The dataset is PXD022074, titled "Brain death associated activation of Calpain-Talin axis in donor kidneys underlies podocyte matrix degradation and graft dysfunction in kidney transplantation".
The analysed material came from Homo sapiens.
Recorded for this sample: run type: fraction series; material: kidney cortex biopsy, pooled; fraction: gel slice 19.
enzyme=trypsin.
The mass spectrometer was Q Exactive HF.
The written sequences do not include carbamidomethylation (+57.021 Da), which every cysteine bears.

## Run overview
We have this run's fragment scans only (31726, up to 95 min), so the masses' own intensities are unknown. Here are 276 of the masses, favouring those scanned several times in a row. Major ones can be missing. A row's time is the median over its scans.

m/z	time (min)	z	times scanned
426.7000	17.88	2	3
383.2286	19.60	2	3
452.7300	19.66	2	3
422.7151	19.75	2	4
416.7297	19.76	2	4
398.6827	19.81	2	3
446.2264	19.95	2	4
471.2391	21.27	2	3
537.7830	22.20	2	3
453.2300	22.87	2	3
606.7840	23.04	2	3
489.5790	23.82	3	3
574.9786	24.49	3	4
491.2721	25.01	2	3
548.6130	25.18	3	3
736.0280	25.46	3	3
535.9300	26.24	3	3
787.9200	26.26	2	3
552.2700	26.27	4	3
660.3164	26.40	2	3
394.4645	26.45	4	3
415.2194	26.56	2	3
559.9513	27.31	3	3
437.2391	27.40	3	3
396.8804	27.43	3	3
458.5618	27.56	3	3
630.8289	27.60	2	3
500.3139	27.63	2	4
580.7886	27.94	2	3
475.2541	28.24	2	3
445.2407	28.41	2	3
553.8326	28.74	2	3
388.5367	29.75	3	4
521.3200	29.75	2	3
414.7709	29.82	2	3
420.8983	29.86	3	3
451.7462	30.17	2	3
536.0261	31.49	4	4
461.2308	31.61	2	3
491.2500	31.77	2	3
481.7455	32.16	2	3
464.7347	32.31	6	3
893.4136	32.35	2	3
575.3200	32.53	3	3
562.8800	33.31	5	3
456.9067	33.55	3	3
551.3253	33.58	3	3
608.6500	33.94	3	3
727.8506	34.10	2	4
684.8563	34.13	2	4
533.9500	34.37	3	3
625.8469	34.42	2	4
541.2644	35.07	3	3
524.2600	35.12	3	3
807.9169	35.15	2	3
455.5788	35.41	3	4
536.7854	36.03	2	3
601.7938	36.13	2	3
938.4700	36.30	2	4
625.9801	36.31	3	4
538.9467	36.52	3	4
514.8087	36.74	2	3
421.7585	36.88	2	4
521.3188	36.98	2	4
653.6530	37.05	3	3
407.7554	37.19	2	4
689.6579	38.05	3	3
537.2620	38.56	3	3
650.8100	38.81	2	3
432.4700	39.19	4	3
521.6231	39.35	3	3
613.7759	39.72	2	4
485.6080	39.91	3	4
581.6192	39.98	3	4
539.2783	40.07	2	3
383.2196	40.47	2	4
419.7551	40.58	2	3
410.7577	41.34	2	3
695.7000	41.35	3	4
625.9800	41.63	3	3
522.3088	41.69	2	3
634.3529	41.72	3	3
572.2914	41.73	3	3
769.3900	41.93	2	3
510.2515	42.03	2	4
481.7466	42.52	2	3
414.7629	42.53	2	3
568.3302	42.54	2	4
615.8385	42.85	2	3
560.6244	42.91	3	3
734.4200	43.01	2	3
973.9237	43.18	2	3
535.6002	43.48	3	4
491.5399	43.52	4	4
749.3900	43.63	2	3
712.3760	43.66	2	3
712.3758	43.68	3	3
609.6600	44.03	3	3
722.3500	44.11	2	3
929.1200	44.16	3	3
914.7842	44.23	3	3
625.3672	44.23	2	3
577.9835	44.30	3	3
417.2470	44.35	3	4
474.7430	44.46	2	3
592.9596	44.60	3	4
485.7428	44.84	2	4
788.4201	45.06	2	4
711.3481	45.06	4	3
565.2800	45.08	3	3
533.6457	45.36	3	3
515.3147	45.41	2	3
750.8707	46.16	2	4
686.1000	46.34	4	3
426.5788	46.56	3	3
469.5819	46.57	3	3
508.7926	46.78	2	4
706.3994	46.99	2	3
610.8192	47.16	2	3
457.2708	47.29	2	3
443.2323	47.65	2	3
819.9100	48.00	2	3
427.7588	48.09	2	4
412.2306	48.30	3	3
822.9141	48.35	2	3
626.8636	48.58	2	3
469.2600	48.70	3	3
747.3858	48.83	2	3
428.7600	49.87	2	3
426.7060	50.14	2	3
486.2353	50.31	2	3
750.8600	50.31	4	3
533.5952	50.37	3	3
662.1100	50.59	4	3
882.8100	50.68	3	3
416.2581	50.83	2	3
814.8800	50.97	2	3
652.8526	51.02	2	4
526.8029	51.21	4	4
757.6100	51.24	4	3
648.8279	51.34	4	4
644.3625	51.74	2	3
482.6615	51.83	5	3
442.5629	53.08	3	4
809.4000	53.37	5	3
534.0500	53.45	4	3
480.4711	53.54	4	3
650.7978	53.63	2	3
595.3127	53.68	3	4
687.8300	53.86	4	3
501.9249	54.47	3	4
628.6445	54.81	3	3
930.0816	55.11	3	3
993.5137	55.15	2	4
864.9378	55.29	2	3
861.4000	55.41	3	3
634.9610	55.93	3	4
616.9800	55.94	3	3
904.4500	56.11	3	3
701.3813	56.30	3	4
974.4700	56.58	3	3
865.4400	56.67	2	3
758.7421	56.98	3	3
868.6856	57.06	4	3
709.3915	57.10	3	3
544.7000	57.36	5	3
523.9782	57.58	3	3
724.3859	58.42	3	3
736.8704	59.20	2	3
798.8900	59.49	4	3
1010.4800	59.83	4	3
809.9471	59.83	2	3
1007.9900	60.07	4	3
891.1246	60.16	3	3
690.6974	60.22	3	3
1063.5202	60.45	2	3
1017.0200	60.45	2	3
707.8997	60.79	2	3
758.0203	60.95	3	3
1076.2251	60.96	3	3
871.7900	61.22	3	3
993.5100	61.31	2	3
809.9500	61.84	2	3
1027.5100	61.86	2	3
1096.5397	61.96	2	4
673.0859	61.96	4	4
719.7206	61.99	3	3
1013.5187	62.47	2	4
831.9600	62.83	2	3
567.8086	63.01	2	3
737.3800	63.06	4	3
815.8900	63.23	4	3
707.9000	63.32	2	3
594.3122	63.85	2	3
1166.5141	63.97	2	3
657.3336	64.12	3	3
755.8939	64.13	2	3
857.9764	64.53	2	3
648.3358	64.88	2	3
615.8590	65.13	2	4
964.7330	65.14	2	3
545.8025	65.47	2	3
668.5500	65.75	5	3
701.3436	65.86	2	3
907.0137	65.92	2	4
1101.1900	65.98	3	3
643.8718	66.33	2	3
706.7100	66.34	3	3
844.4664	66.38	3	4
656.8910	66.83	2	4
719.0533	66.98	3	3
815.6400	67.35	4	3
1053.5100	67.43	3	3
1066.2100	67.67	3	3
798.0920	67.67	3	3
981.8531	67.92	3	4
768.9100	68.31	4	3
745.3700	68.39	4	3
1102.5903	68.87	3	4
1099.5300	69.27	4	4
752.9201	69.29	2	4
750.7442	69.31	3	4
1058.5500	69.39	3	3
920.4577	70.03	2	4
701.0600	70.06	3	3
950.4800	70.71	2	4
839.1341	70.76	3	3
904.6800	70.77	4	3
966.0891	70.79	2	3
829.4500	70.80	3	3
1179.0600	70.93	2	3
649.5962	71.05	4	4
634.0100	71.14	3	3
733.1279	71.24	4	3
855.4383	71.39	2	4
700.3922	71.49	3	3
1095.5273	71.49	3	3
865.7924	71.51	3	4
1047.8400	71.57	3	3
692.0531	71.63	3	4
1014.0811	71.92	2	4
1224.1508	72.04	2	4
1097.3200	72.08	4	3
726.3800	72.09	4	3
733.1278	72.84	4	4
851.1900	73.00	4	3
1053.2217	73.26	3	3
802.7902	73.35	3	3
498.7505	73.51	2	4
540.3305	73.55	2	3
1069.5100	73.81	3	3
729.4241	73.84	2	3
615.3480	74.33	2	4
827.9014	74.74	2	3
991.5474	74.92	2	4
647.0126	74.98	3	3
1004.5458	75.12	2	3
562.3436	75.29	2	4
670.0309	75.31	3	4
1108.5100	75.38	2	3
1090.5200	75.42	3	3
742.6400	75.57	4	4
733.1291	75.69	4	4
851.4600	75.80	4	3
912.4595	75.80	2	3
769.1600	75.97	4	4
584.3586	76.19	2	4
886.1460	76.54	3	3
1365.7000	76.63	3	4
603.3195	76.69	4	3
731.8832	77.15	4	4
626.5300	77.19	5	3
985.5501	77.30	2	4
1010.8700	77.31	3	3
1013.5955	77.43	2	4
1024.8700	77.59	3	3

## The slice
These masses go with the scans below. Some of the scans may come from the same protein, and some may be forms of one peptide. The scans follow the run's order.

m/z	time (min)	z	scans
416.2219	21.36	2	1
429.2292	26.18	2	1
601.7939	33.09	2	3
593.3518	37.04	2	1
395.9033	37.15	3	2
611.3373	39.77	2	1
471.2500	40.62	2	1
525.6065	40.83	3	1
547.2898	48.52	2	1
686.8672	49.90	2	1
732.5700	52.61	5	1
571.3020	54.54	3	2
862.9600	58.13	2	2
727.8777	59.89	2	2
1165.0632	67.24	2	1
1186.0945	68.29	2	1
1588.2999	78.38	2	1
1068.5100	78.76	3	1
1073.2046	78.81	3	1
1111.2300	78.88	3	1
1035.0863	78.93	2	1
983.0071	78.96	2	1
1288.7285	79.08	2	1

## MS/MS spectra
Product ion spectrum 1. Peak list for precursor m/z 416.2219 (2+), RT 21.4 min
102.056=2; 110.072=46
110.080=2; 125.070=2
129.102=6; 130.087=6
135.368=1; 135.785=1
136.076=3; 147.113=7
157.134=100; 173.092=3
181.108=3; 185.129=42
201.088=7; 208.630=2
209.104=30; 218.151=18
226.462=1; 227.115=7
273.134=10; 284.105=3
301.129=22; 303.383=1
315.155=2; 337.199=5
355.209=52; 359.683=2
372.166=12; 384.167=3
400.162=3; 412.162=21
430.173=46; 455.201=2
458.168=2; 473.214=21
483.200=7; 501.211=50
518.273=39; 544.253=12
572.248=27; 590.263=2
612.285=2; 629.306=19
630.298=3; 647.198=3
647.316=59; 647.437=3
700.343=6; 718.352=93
Possible peptides:
1. LAEYHAK, probability 99%
Explained peaks: Imm-E 102.06 | Imm-H 110.07 | y1-H2O 129.10 | y1-NH3 130.09 | Imm-Y 136.08 | y1 147.11 | a2 157.13 | internal AE-CO 173.09 | internal HA-CO 181.11 | b2 185.13 | internal AE 201.09 | internal HA 209.10 | y2 218.15 | internal YH-CO 273.13 | internal YH 301.13 | y5-H2O 2+ 315.16 | y3-H2O 337.20 | y3 355.21 | y6 2+ 359.68 | internal YHA 372.17 | internal EYH-H2O 412.16 | internal EYH 430.17 | internal AEYH 501.21 | y4 518.27 | y5-H2O 629.31 | y5 647.32 | y6-H2O 700.34 | y6 718.35

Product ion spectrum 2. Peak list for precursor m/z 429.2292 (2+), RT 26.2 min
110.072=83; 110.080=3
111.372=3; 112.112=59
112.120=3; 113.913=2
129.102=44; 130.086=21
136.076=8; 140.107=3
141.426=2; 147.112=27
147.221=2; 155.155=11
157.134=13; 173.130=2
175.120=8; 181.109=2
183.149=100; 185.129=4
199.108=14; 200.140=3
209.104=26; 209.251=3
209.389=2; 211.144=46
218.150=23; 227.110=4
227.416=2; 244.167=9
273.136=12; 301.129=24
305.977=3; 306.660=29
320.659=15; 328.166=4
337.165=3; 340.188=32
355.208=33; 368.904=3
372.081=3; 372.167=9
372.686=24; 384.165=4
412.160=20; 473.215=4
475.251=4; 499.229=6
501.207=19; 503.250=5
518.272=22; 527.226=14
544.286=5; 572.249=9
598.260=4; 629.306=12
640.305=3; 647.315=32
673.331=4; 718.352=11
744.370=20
Against scan 1, this peptide measures about 26.01 Da heavier. The peaks in common include scan 1's y1, y2, y3, y4, y5 and y6. Shifted by that mass: that scan's b2 to 211.14.
Possible peptides:
1. (+26)-LAEYHAK, probability 85%
Explained peaks: Imm-H 110.07 | a1 112.11 | y1-H2O 129.10 | y1-NH3 130.09 | Imm-Y 136.08 | b1 140.11 | y1 147.11 | internal HA-CO 181.11 | a2 183.15 | y2-H2O 200.14 | internal HA 209.10 | b2 211.14 | y2 218.15 | internal YH-CO 273.14 | internal YH 301.13 | b5 2+ 320.66 | b3 340.19 | y3 355.21 | internal YHA 372.17 | internal AEYH 501.21 | b4 503.25 | y4 518.27 | y5-H2O 629.31 | b5 640.31 | y5 647.32 | y6 718.35

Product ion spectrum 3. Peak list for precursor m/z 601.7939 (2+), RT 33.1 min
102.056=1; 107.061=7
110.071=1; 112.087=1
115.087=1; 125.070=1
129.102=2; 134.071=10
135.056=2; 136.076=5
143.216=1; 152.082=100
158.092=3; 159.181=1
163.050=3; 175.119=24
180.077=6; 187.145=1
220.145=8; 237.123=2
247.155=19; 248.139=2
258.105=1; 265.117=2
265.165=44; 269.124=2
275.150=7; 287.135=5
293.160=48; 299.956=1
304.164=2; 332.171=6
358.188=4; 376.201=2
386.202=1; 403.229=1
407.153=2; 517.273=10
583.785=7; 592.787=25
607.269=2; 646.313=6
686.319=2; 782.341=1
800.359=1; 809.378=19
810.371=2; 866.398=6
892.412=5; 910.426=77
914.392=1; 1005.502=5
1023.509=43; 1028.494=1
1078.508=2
Possible peptides:
1. (ac)-HLTYENVER, probability 75%
Explained peaks: Imm-E 102.06 | Imm-H 110.07 | Imm-R-NH3 112.09 | Imm-Y 136.08 | a1 152.08 | y1-NH3 158.09 | y1 175.12 | b1 180.08 | internal TY-CO 237.12 | internal TY 265.12 | a2 265.17 | b2-H2O 275.15 | y2-NH3 287.14 | b2 293.16 | y2 304.16 | b3-H2O 376.20 | y3-NH3 386.20 | y3 403.23 | internal YEN 407.15 | y4 517.27 | parent-H2O 2+ 592.79 | y5 646.31 | b5 686.32 | b6-H2O 782.34 | b6 800.36 | y6 809.38 | y7-H2O 892.41 | y7 910.43 | y8-H2O 1005.50 | y8 1023.51

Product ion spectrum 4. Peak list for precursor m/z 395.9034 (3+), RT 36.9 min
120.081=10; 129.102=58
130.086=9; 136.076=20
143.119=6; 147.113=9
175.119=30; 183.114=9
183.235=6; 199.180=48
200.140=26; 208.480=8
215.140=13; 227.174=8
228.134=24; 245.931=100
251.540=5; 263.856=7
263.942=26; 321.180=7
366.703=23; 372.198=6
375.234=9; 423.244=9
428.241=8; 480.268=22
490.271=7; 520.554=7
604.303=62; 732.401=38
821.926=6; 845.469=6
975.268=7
Possible peptides:
1. LLNLKNDSLR, probability 99%
Explained peaks: y1 175.12 | a2 199.18 | internal LN-CO 200.14 | b2 227.17 | internal LN 228.13 | y6 2+ 366.70 | y3 375.23 | y7 2+ 423.24 | y8 2+ 480.27 | y5 604.30 | y6 732.40 | y7 845.47

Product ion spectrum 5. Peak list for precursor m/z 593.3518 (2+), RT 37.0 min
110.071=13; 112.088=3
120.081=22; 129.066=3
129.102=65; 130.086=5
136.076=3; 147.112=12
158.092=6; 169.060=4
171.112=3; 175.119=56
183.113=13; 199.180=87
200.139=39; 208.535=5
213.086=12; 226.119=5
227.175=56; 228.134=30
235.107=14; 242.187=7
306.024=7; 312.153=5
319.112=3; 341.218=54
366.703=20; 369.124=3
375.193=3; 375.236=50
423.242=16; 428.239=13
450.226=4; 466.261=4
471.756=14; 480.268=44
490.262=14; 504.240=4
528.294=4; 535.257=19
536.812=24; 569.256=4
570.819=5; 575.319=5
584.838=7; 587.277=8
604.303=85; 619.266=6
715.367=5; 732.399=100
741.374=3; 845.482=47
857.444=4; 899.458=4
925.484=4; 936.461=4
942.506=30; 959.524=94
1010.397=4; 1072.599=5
The same neutral mass as scan 4, at another charge and at about the same time. Recurring here: that scan's y1, y3, y5, y6, y6 2+, y7, y7 2+ and y8 2+.
Possible peptides:
1. LLNLKNDSLR, probability 99%
Explained peaks: Imm-R-NH3 112.09 | y1-NH3 158.09 | y1 175.12 | a2 199.18 | internal LN-CO 200.14 | b2 227.18 | internal LN 228.13 | internal LK 242.19 | b3 341.22 | y6 2+ 366.70 | y3 375.24 | y7 2+ 423.24 | y8-NH3 2+ 471.76 | y8 2+ 480.27 | y4 490.26 | y9-NH3 2+ 528.29 | y9 2+ 536.81 | parent-NH3 2+ 584.84 | y5-NH3 587.28 | y5 604.30 | y6-NH3 715.37 | y6 732.40 | y7 845.48 | y8-NH3 942.51 | y8 959.52 | y9 1072.60

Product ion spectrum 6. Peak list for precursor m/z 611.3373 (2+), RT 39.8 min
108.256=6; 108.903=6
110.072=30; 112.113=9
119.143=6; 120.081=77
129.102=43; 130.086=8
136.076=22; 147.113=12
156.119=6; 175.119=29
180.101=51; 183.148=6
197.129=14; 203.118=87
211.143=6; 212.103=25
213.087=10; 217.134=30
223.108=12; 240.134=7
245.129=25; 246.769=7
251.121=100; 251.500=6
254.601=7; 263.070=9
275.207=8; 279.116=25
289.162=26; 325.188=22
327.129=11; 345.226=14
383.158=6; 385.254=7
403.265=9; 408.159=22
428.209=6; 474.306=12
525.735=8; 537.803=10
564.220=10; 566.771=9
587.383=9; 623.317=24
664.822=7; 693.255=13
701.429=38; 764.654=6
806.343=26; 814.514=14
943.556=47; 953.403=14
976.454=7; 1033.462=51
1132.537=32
Possible peptides:
1. FMELNLAQKK, probability 99%
Explained peaks: Imm-F 120.08 | y1-H2O 129.10 | y1-NH3 130.09 | y1 147.11 | a2 251.12 | y2 275.21 | b2 279.12 | y3-H2O 385.25 | y3 403.27 | b3 408.16 | y4 474.31 | y9 2+ 537.80 | y5 587.38 | y6 701.43 | y7 814.51 | y8 943.56

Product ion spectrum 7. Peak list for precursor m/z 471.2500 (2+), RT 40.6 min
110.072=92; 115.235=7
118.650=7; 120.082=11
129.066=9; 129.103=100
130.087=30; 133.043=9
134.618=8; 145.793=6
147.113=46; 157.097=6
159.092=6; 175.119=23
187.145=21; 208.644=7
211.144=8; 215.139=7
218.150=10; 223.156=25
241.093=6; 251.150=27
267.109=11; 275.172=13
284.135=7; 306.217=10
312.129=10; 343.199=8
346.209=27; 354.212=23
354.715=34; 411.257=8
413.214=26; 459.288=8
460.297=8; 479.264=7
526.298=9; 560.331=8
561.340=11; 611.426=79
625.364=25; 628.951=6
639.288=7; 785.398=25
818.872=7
Possible peptides: unknown

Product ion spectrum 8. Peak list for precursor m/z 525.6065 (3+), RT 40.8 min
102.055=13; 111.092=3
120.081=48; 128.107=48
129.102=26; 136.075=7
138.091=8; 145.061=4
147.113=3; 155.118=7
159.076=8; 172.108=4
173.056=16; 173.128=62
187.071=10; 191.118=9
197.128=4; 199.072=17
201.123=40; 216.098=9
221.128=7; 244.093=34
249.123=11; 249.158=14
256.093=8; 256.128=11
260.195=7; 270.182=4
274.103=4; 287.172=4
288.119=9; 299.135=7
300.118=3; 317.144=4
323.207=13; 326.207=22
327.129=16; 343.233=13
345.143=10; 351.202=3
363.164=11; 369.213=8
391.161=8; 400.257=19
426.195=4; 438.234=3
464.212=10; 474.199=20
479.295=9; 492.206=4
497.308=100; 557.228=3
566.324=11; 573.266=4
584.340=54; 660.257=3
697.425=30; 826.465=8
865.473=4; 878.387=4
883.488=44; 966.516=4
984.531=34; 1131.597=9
Possible peptides:
1. EGWTAAHIAASKGFK at M+1, probability 35%
Explained peaks: a1 102.06 | Imm-F 120.08 | y1-H2O 129.10 | y1 147.11 | a2 159.08 | b2 187.07 | y3 351.20 | b4 474.20 | y4 479.30 | y5 566.32

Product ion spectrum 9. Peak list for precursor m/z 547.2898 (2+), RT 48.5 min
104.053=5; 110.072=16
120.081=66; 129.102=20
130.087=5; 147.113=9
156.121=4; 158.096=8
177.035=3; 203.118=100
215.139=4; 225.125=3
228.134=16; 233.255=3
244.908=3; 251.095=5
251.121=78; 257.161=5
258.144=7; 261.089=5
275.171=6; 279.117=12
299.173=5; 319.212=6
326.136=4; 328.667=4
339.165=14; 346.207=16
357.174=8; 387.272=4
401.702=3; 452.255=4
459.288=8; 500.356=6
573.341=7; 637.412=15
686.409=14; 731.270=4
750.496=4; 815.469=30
Compared with scan 6, this peptide measures about 128.10 Da lighter. The peaks in common include that scan's b2 and y1. Moved by the same mass: scan 6's y3 to 275.17 (y2 here), y4 to 346.21 (y3 here), y5 to 459.29 (y4 here), y6 to 573.34 (y5 here), y7 to 686.41 (y6 here).
Possible peptides:
1. FMELNLAQK, probability 99%
Explained peaks: Imm-M 104.05 | Imm-F 120.08 | y1-H2O 129.10 | y1-NH3 130.09 | y1 147.11 | internal LN 228.13 | a2 251.12 | y2-H2O 257.16 | y2-NH3 258.14 | internal ME 261.09 | y2 275.17 | b2 279.12 | internal NLA 299.17 | internal ELN-H2O 339.17 | y3 346.21 | internal ELN 357.17 | y4 459.29 | y5 573.34 | y6 686.41 | y7 815.47

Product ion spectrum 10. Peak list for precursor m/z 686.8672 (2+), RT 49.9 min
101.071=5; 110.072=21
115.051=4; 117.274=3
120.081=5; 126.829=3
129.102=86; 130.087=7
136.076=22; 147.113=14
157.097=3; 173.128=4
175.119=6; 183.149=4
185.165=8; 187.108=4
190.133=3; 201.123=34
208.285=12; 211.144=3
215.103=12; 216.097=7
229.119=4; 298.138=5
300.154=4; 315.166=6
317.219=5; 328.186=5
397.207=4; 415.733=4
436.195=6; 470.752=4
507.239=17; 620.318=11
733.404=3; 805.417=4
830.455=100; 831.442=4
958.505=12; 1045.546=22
Possible peptides:
1. VDLSQPLIATCR, probability 99%
Explained peaks: Imm-Q 101.07 | internal LS-CO 173.13 | y1 175.12 | internal PL-CO 183.15 | a2 187.11 | internal LS 201.12 | internal PL 211.14 | b2 215.10 | internal SQ 216.10 | internal DL 229.12 | b3 328.19 | b4-H2O 397.21 | y7 2+ 415.73 | y3 436.20 | y8-H2O 2+ 470.75 | y4 507.24 | y5 620.32 | y6 733.40 | y7 830.46 | y8 958.51 | y9 1045.55

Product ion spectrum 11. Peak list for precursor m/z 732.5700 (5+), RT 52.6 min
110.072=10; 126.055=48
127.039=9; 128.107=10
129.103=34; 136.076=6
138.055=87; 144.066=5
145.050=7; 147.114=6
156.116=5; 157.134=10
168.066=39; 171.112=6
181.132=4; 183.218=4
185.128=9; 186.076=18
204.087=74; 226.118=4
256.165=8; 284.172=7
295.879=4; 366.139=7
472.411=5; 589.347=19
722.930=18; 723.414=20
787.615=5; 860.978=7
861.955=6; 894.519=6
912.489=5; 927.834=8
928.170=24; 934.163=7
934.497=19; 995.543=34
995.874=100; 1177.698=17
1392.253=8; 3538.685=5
Possible peptides:
1. ALAYGEKNLTFEGPLPEKIELLAHK, glycosylated (about 876 Da of glycan, composition uncertain), taking the precursor as the M+1 isotope peak, probability 90%
Explained peaks: Imm-H 110.07 | y1-H2O 129.10 | Imm-Y 136.08 | oxonium HexNAc fragment 138.06 | oxonium HexNAc fragment 144.07 | y1 147.11 | a2 157.13 | oxonium HexNAc-2H2O 168.07 | b2 185.13 | oxonium HexNAc-H2O 186.08 | oxonium HexNAc 204.09 | b3 256.17 | y2 284.17 | oxonium HexHexNAc 366.14 | y10 2+ 589.35 | y13 2+ 722.93 | y15 2+ 860.98 | Y0 3+ 927.83 | Y0 3+ 13C 928.17 | Y1 3+ 995.54 | Y1 3+ 13C 995.87 | y10 1177.70

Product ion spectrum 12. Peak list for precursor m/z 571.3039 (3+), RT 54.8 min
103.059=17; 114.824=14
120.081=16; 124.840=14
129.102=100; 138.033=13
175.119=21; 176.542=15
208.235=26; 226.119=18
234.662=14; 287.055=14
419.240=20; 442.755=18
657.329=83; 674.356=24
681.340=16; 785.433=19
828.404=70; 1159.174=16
Possible peptides:
1. TRANVDKVFFDLMR, probability 90%
Explained peaks: Imm-F 120.08 | y1 175.12 | y3 419.24 | b8 2+ 442.76 | b6 657.33 | y5 681.34 | b7 785.43 | y6 828.40

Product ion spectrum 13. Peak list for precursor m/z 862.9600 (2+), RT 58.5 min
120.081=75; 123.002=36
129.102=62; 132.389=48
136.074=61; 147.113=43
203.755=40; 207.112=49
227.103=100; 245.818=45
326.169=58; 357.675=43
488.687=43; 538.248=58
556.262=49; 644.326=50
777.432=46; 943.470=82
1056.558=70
Possible peptides:
1. (+26)-EAVTEILGIEPDREK, probability 90%
Explained peaks: y1-H2O 129.10 | y1 147.11 | b2 227.10 | b3 326.17 | b5-H2O 538.25 | b5 556.26 | y5 644.33 | y8 943.47 | y9 1056.56

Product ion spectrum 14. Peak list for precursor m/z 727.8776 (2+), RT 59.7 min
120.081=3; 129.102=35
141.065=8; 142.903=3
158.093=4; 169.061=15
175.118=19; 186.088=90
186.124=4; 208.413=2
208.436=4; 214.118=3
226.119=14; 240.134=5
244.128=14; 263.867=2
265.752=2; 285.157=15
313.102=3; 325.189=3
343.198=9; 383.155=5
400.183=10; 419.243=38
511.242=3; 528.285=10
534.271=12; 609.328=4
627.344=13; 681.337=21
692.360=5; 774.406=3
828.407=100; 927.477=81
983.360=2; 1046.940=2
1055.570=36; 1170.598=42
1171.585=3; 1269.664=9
Relative to scan 12, the neutral mass is about 257.15 Da lighter. Recurring here: scan 12's y1, y3, y5 and y6. Moved by the same mass: that scan's b6 to 400.18 (b4 here).
Possible peptides:
1. ANVDKVFFDLMR, probability 99%
Explained peaks: Imm-F 120.08 | a2 158.09 | b2-NH3 169.06 | y1 175.12 | b2 186.09 | internal NV-CO 186.12 | internal NV 214.12 | internal DK 244.13 | b3 285.16 | internal VDK 343.20 | b4-NH3 383.16 | b4 400.18 | y3 419.24 | y4 534.27 | b6 627.34 | y5 681.34 | y11 2+ 692.36 | b7 774.41 | y6 828.41 | y7 927.48 | y8 1055.57 | y9 1170.60 | y10 1269.66

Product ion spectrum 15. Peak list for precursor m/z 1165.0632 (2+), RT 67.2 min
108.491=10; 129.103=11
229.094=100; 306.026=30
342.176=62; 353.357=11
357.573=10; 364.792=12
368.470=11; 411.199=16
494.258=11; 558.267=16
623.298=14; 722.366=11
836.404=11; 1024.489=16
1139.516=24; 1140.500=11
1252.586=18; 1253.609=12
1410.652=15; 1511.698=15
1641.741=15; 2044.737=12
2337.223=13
Possible peptides:
1. NNLSFIETSALDSTNVEEAFK, probability 99%
Explained peaks: y1-H2O 129.10 | b2 229.09 | b3 342.18 | b4-H2O 411.20 | y4 494.26 | b5-H2O 558.27 | y5 623.30 | y6 722.37 | y7 836.40 | y9 1024.49 | y10 1139.52 | y11 1252.59 | y13 1410.65 | y14 1511.70

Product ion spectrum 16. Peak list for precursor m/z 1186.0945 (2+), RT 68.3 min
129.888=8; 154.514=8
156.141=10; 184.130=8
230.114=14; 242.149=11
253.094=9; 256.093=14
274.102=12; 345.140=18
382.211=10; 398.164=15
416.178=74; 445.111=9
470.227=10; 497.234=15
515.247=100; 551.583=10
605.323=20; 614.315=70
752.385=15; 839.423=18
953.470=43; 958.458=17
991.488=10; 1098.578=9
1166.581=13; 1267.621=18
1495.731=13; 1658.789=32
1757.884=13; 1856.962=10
Possible peptides:
1. DSAAAVVVYDITNVNSFQQTTK, probability 99%
Explained peaks: internal QT 230.11 | internal AAV 242.15 | b3-H2O 256.09 | b3 274.10 | b4 345.14 | b5-H2O 398.16 | b5 416.18 | b6-H2O 497.23 | b6 515.25 | y5 605.32 | b7 614.32 | y6 752.39 | y7 839.42 | y8 953.47 | b10 991.49 | y10 1166.58 | y11 1267.62 | y13 1495.73 | y14 1658.79 | y15 1757.88 | y16 1856.96

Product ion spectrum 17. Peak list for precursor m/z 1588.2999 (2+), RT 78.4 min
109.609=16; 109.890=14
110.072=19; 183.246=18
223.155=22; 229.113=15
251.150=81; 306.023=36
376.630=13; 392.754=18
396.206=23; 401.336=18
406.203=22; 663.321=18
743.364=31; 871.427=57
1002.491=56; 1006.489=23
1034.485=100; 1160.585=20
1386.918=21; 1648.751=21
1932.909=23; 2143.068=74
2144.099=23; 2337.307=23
Possible peptides:
1. HLYDTLQYPIGLIASSWGGTPIEAWSSGR, probability 90%
Explained peaks: Imm-H 110.07 | a2 223.16 | b2 251.15 | b3-H2O 396.21 | y4 406.20 | y6 663.32 | b6 743.36 | b7 871.43 | y9 1002.49 | a8 1006.49 | b8 1034.49 | y11 1160.59 | y16 1648.75

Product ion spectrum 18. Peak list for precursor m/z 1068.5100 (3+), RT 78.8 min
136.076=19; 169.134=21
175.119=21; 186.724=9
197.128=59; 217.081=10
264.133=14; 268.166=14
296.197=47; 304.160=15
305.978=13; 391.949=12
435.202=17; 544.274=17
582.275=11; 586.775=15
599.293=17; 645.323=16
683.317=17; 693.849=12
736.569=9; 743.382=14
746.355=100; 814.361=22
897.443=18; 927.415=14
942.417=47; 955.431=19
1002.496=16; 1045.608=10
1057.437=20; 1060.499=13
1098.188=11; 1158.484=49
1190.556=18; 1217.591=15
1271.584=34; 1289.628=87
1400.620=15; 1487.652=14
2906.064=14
Possible peptides:
1. HSGGFIFPPSYVPVVMSELTDQMTFMER at M+1, probability 90%
Explained peaks: Imm-Y 136.08 | internal VP-CO 169.13 | y1 175.12 | internal VP 197.13 | internal SE 217.08 | internal VPV 296.20 | y2 304.16 | y3 435.20 | internal PPSYV 544.27 | y4 582.28 | b11-H2O 2+ 586.78 | b6 599.29 | b12 2+ 645.32 | y5 683.32 | b13 2+ 693.85 | b14 2+ 743.38 | b7 746.36 | y6 814.36 | y7 942.42 | y8 1057.44 | y9 1158.48 | b11 1190.56 | y10 1271.58 | b12 1289.63 | y11 1400.62 | y12 1487.65

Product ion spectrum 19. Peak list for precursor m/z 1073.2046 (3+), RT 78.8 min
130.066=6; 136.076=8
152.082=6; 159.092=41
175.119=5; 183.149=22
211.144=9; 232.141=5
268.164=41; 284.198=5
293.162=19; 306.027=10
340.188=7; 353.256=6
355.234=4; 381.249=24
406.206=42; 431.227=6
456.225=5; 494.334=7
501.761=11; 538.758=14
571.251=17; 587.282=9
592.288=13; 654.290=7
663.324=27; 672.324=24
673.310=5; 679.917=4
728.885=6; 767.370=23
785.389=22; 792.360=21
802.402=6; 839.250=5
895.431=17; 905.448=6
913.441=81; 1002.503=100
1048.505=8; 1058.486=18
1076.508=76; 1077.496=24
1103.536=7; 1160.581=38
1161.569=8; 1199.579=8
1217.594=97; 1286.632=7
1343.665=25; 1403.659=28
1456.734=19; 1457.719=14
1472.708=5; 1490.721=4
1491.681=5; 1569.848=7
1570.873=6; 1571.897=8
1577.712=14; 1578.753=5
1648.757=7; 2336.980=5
Against scan 17, this peptide measures about 42.01 Da heavier. The peaks in common include that scan's y4, y6, y9, y11 and y16. Shifted by that mass: that scan's b2 to 293.16, b6 to 785.39, b7 to 913.44, b8 to 1076.51.
Possible peptides:
1. (ac)-HLYDTLQYPIGLIASSWGGTPIEAWSSGR, probability 80%
Explained peaks: Imm-Y 136.08 | a1 152.08 | Imm-W 159.09 | y1 175.12 | internal PI-CO 183.15 | internal PI 211.14 | y2 232.14 | internal PIG 268.16 | internal IGL 284.20 | b2 293.16 | internal PIE 340.19 | internal GLIA 355.23 | internal PIGL 381.25 | y4 406.21 | internal YPIG 431.23 | b3 456.23 | internal PIGLI 494.33 | y9 2+ 501.76 | b8 2+ 538.76 | b4 571.25 | b9 2+ 587.28 | y5 592.29 | b5-H2O 654.29 | y6 663.32 | b11 2+ 672.32 | b12 2+ 728.89 | b6-H2O 767.37 | b6 785.39 | y7 792.36 | b7-H2O 895.43 | y8 905.45 | b7 913.44 | y9 1002.50 | a8 1048.51 | b8-H2O 1058.49 | b8 1076.51 | y10 1103.54 | y11 1160.58 | y12-H2O 1199.58 | y12 1217.59 | b10 1286.63 | b11 1343.67 | y13 1403.66 | b12 1456.73 | y14-H2O 1472.71 | y14 1490.72 | b13 1569.85 | y15 1577.71 | y16 1648.76

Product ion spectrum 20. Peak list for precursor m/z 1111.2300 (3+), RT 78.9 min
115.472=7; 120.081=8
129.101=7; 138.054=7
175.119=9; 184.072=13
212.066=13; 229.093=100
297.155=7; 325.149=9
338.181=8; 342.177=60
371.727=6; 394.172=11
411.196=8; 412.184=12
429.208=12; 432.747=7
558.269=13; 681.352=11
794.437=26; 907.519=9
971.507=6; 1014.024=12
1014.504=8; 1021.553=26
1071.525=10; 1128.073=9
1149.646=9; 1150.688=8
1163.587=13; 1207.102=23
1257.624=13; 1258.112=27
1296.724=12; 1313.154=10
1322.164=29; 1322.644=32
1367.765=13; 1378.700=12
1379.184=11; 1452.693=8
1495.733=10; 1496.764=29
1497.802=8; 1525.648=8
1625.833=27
Relative to scan 15, the neutral mass is about 1002.56 Da heavier. Recurring here: that scan's b2 and b3. Shifted by that mass: scan 15's y5 to 1625.83 (y13 here).
Possible peptides:
1. NNLSFIETSALDSTNVEEAFKNILTEIYR, probability 99%
Explained peaks: Imm-F 120.08 | y1 175.12 | b2-NH3 212.07 | b2 229.09 | b3-NH3 325.15 | y2 338.18 | b3 342.18 | b4-H2O 411.20 | b4-NH3 412.18 | b4 429.21 | b5-H2O 558.27 | y5 681.35 | y6 794.44 | y7 907.52 | y17 2+ 1014.02 | y8 1021.55 | y18 2+ 1071.53 | y19 2+ 1128.07 | y9 1149.65 | y20 2+ 1163.59 | y21 2+ 1207.10 | y22 2+ 1257.62 | y10 1296.72 | y23-H2O 2+ 1313.15 | y23 2+ 1322.16 | y11 1367.77 | y24 2+ 1378.70 | y26 2+ 1495.73 | y13 1625.83

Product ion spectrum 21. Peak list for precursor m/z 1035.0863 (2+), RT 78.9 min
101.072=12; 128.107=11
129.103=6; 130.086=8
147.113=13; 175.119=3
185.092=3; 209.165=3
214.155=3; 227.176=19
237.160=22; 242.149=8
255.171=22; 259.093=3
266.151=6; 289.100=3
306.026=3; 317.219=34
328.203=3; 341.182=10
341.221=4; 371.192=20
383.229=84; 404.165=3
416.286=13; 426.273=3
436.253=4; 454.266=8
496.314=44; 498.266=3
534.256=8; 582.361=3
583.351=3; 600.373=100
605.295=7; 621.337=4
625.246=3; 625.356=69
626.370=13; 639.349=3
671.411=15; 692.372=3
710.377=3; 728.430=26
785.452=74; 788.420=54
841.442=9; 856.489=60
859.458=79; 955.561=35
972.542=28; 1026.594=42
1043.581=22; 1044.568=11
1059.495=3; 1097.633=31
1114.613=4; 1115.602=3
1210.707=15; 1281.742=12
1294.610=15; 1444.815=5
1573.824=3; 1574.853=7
Possible peptides:
1. (ac)-LVQIEYALAAVAGGAPSVGIK, probability 90%
Explained peaks: Imm-Q 101.07 | a1 128.11 | y1-H2O 129.10 | y1-NH3 130.09 | y1 147.11 | internal PS 185.09 | internal QI-CO 214.16 | a2 227.18 | b2-H2O 237.16 | internal QI 242.15 | b2 255.17 | y3 317.22 | internal PSVG 341.18 | internal VQI 341.22 | internal QIE 371.19 | b3 383.23 | y4 416.29 | internal PSVGI 454.27 | b4 496.31 | internal QIEY 534.26 | y6-H2O 582.36 | y6-NH3 583.35 | y6 600.37 | b5 625.36 | y7 671.41 | y8 728.43 | y9 785.45 | b6 788.42 | b7-H2O 841.44 | y10 856.49 | b7 859.46 | y11 955.56 | b8 972.54 | y12 1026.59 | b9 1043.58 | y13 1097.63 | b10 1114.61 | y14 1210.71 | y16 1444.82

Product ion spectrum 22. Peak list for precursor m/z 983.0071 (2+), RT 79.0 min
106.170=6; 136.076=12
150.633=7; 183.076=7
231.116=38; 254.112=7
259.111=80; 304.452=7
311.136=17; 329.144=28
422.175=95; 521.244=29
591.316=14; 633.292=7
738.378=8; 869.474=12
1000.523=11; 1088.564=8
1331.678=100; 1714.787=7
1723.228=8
Possible peptides:
1. (+26)-TMYVLPFSMGPVGSPLSR, probability 35%
Explained peaks: Imm-Y 136.08 | a2 231.12 | b2 259.11 | b3 422.18 | b4 521.24 | y9 869.47 | y10 1000.52 | y13 1331.68

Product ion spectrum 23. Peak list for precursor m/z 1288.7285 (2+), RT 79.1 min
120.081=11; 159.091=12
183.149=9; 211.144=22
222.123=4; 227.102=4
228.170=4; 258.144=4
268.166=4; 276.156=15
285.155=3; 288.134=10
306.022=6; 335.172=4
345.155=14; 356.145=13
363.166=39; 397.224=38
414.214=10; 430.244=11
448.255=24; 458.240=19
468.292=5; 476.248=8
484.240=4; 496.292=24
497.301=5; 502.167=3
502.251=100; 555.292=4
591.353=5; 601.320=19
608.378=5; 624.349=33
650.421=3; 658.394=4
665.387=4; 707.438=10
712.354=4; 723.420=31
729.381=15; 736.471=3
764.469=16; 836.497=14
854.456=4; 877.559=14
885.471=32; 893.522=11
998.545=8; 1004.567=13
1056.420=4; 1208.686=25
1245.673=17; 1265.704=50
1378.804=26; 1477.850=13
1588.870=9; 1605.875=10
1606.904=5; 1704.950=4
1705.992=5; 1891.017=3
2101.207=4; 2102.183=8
Possible peptides:
1. GTFGIPLWVQVLGPLIGVQVPEEK, probability 99%
Explained peaks: Imm-F 120.08 | Imm-W 159.09 | internal IP-CO 183.15 | internal IP 211.14 | internal PE 227.10 | y2-H2O 258.14 | internal GIP 268.17 | y2 276.16 | internal GVQ 285.16 | b3-H2O 288.13 | a4 335.17 | b4-H2O 345.16 | internal PEE 356.15 | b4 363.17 | internal PLW 397.22 | internal WVQ 414.21 | a5 448.26 | b5-H2O 458.24 | b5 476.25 | y4-H2O 484.24 | internal PLWV 496.29 | y4 502.25 | b6-H2O 555.29 | y5 601.32 | internal PLIGVQ 608.38 | y12-H2O 2+ 624.35 | y6-NH3 712.35 | internal PLWVQV 723.42 | y6 729.38 | b8-H2O 854.46 | y8 885.47 | y9 998.55 | y11 1208.69 | y12 1265.70 | y13 1378.80 | y14 1477.85 | y15-NH3 1588.87 | y19 2101.21

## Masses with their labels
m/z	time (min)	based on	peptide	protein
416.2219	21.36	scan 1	LAEYHAK	APOA1
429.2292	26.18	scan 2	(+26)-LAEYHAK	APOA1
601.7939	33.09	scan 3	(ac)-HLTYENVER (uncertain)	RAB11B (or a close relative), if the peptide is right
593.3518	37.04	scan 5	LLNLKNDSLR	TSN
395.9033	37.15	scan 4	LLNLKNDSLR	TSN
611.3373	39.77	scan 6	FMELNLAQKK	VBP1
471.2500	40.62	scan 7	no label	-
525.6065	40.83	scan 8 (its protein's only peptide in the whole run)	EGWTAAHIAASKGFK at M+1 (only a guess)	CTTNBP2, if the peptide is right (rests on one peptide)
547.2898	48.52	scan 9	FMELNLAQK	VBP1
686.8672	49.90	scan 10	VDLSQPLIATCR	TST
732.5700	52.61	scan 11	ALAYGEKNLTFEGPLPEKIELLAHK, glycosylated (about 876 Da of glycan, composition uncertain), taking the precursor as the M+1 isotope peak	SIAE
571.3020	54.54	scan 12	TRANVDKVFFDLMR	RALB (or a close relative)
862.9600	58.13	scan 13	(+26)-EAVTEILGIEPDREK	TSN
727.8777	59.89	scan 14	ANVDKVFFDLMR	RALB (or a close relative)
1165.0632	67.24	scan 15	NNLSFIETSALDSTNVEEAFK	RAB11B
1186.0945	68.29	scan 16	DSAAAVVVYDITNVNSFQQTTK	a variant or close relative of RAB6A
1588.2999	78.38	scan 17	HLYDTLQYPIGLIASSWGGTPIEAWSSGR	SIAE
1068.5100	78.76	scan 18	HSGGFIFPPSYVPVVMSELTDQMTFMER at M+1	UGT2B7
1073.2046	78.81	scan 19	(ac)-HLYDTLQYPIGLIASSWGGTPIEAWSSGR (uncertain)	SIAE, if the peptide is right
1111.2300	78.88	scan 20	NNLSFIETSALDSTNVEEAFKNILTEIYR	RAB11B
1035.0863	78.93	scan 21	(ac)-LVQIEYALAAVAGGAPSVGIK	PSMA2
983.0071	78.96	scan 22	(+26)-TMYVLPFSMGPVGSPLSR (only a guess)	PCK2, if the peptide is right
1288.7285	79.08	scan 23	GTFGIPLWVQVLGPLIGVQVPEEK	GSTT2B

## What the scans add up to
- Scans 4, 5 and 13: 2 peptides of Translin (TSN, Q15631). These scans cover residues 117-131 and 183-192 of its 228 residues.
- Scans 6 and 9: 2 peptides of Prefoldin subunit 3 (VBP1, P61758). These scans cover residues 62-71 of its 197 residues.
- Scans 11 and 17: 2 peptides of Sialate O-acetylesterase (SIAE, Q9HAT2). These scans cover residues 202-230 and 394-418 of its 523 residues. Scan 19 may belong here too.
- Scans 12 and 14: 2 peptides of Ras-related protein Ral-B (RALB, P11234). These scans cover residues 161-174 of its 206 residues. Each could also come from a close relative.
- Scans 15 and 20: 2 peptides of Ras-related protein Rab-11B (RAB11B, Q15907). These scans cover residues 146-174 of its 218 residues. Scan 3 may belong here too.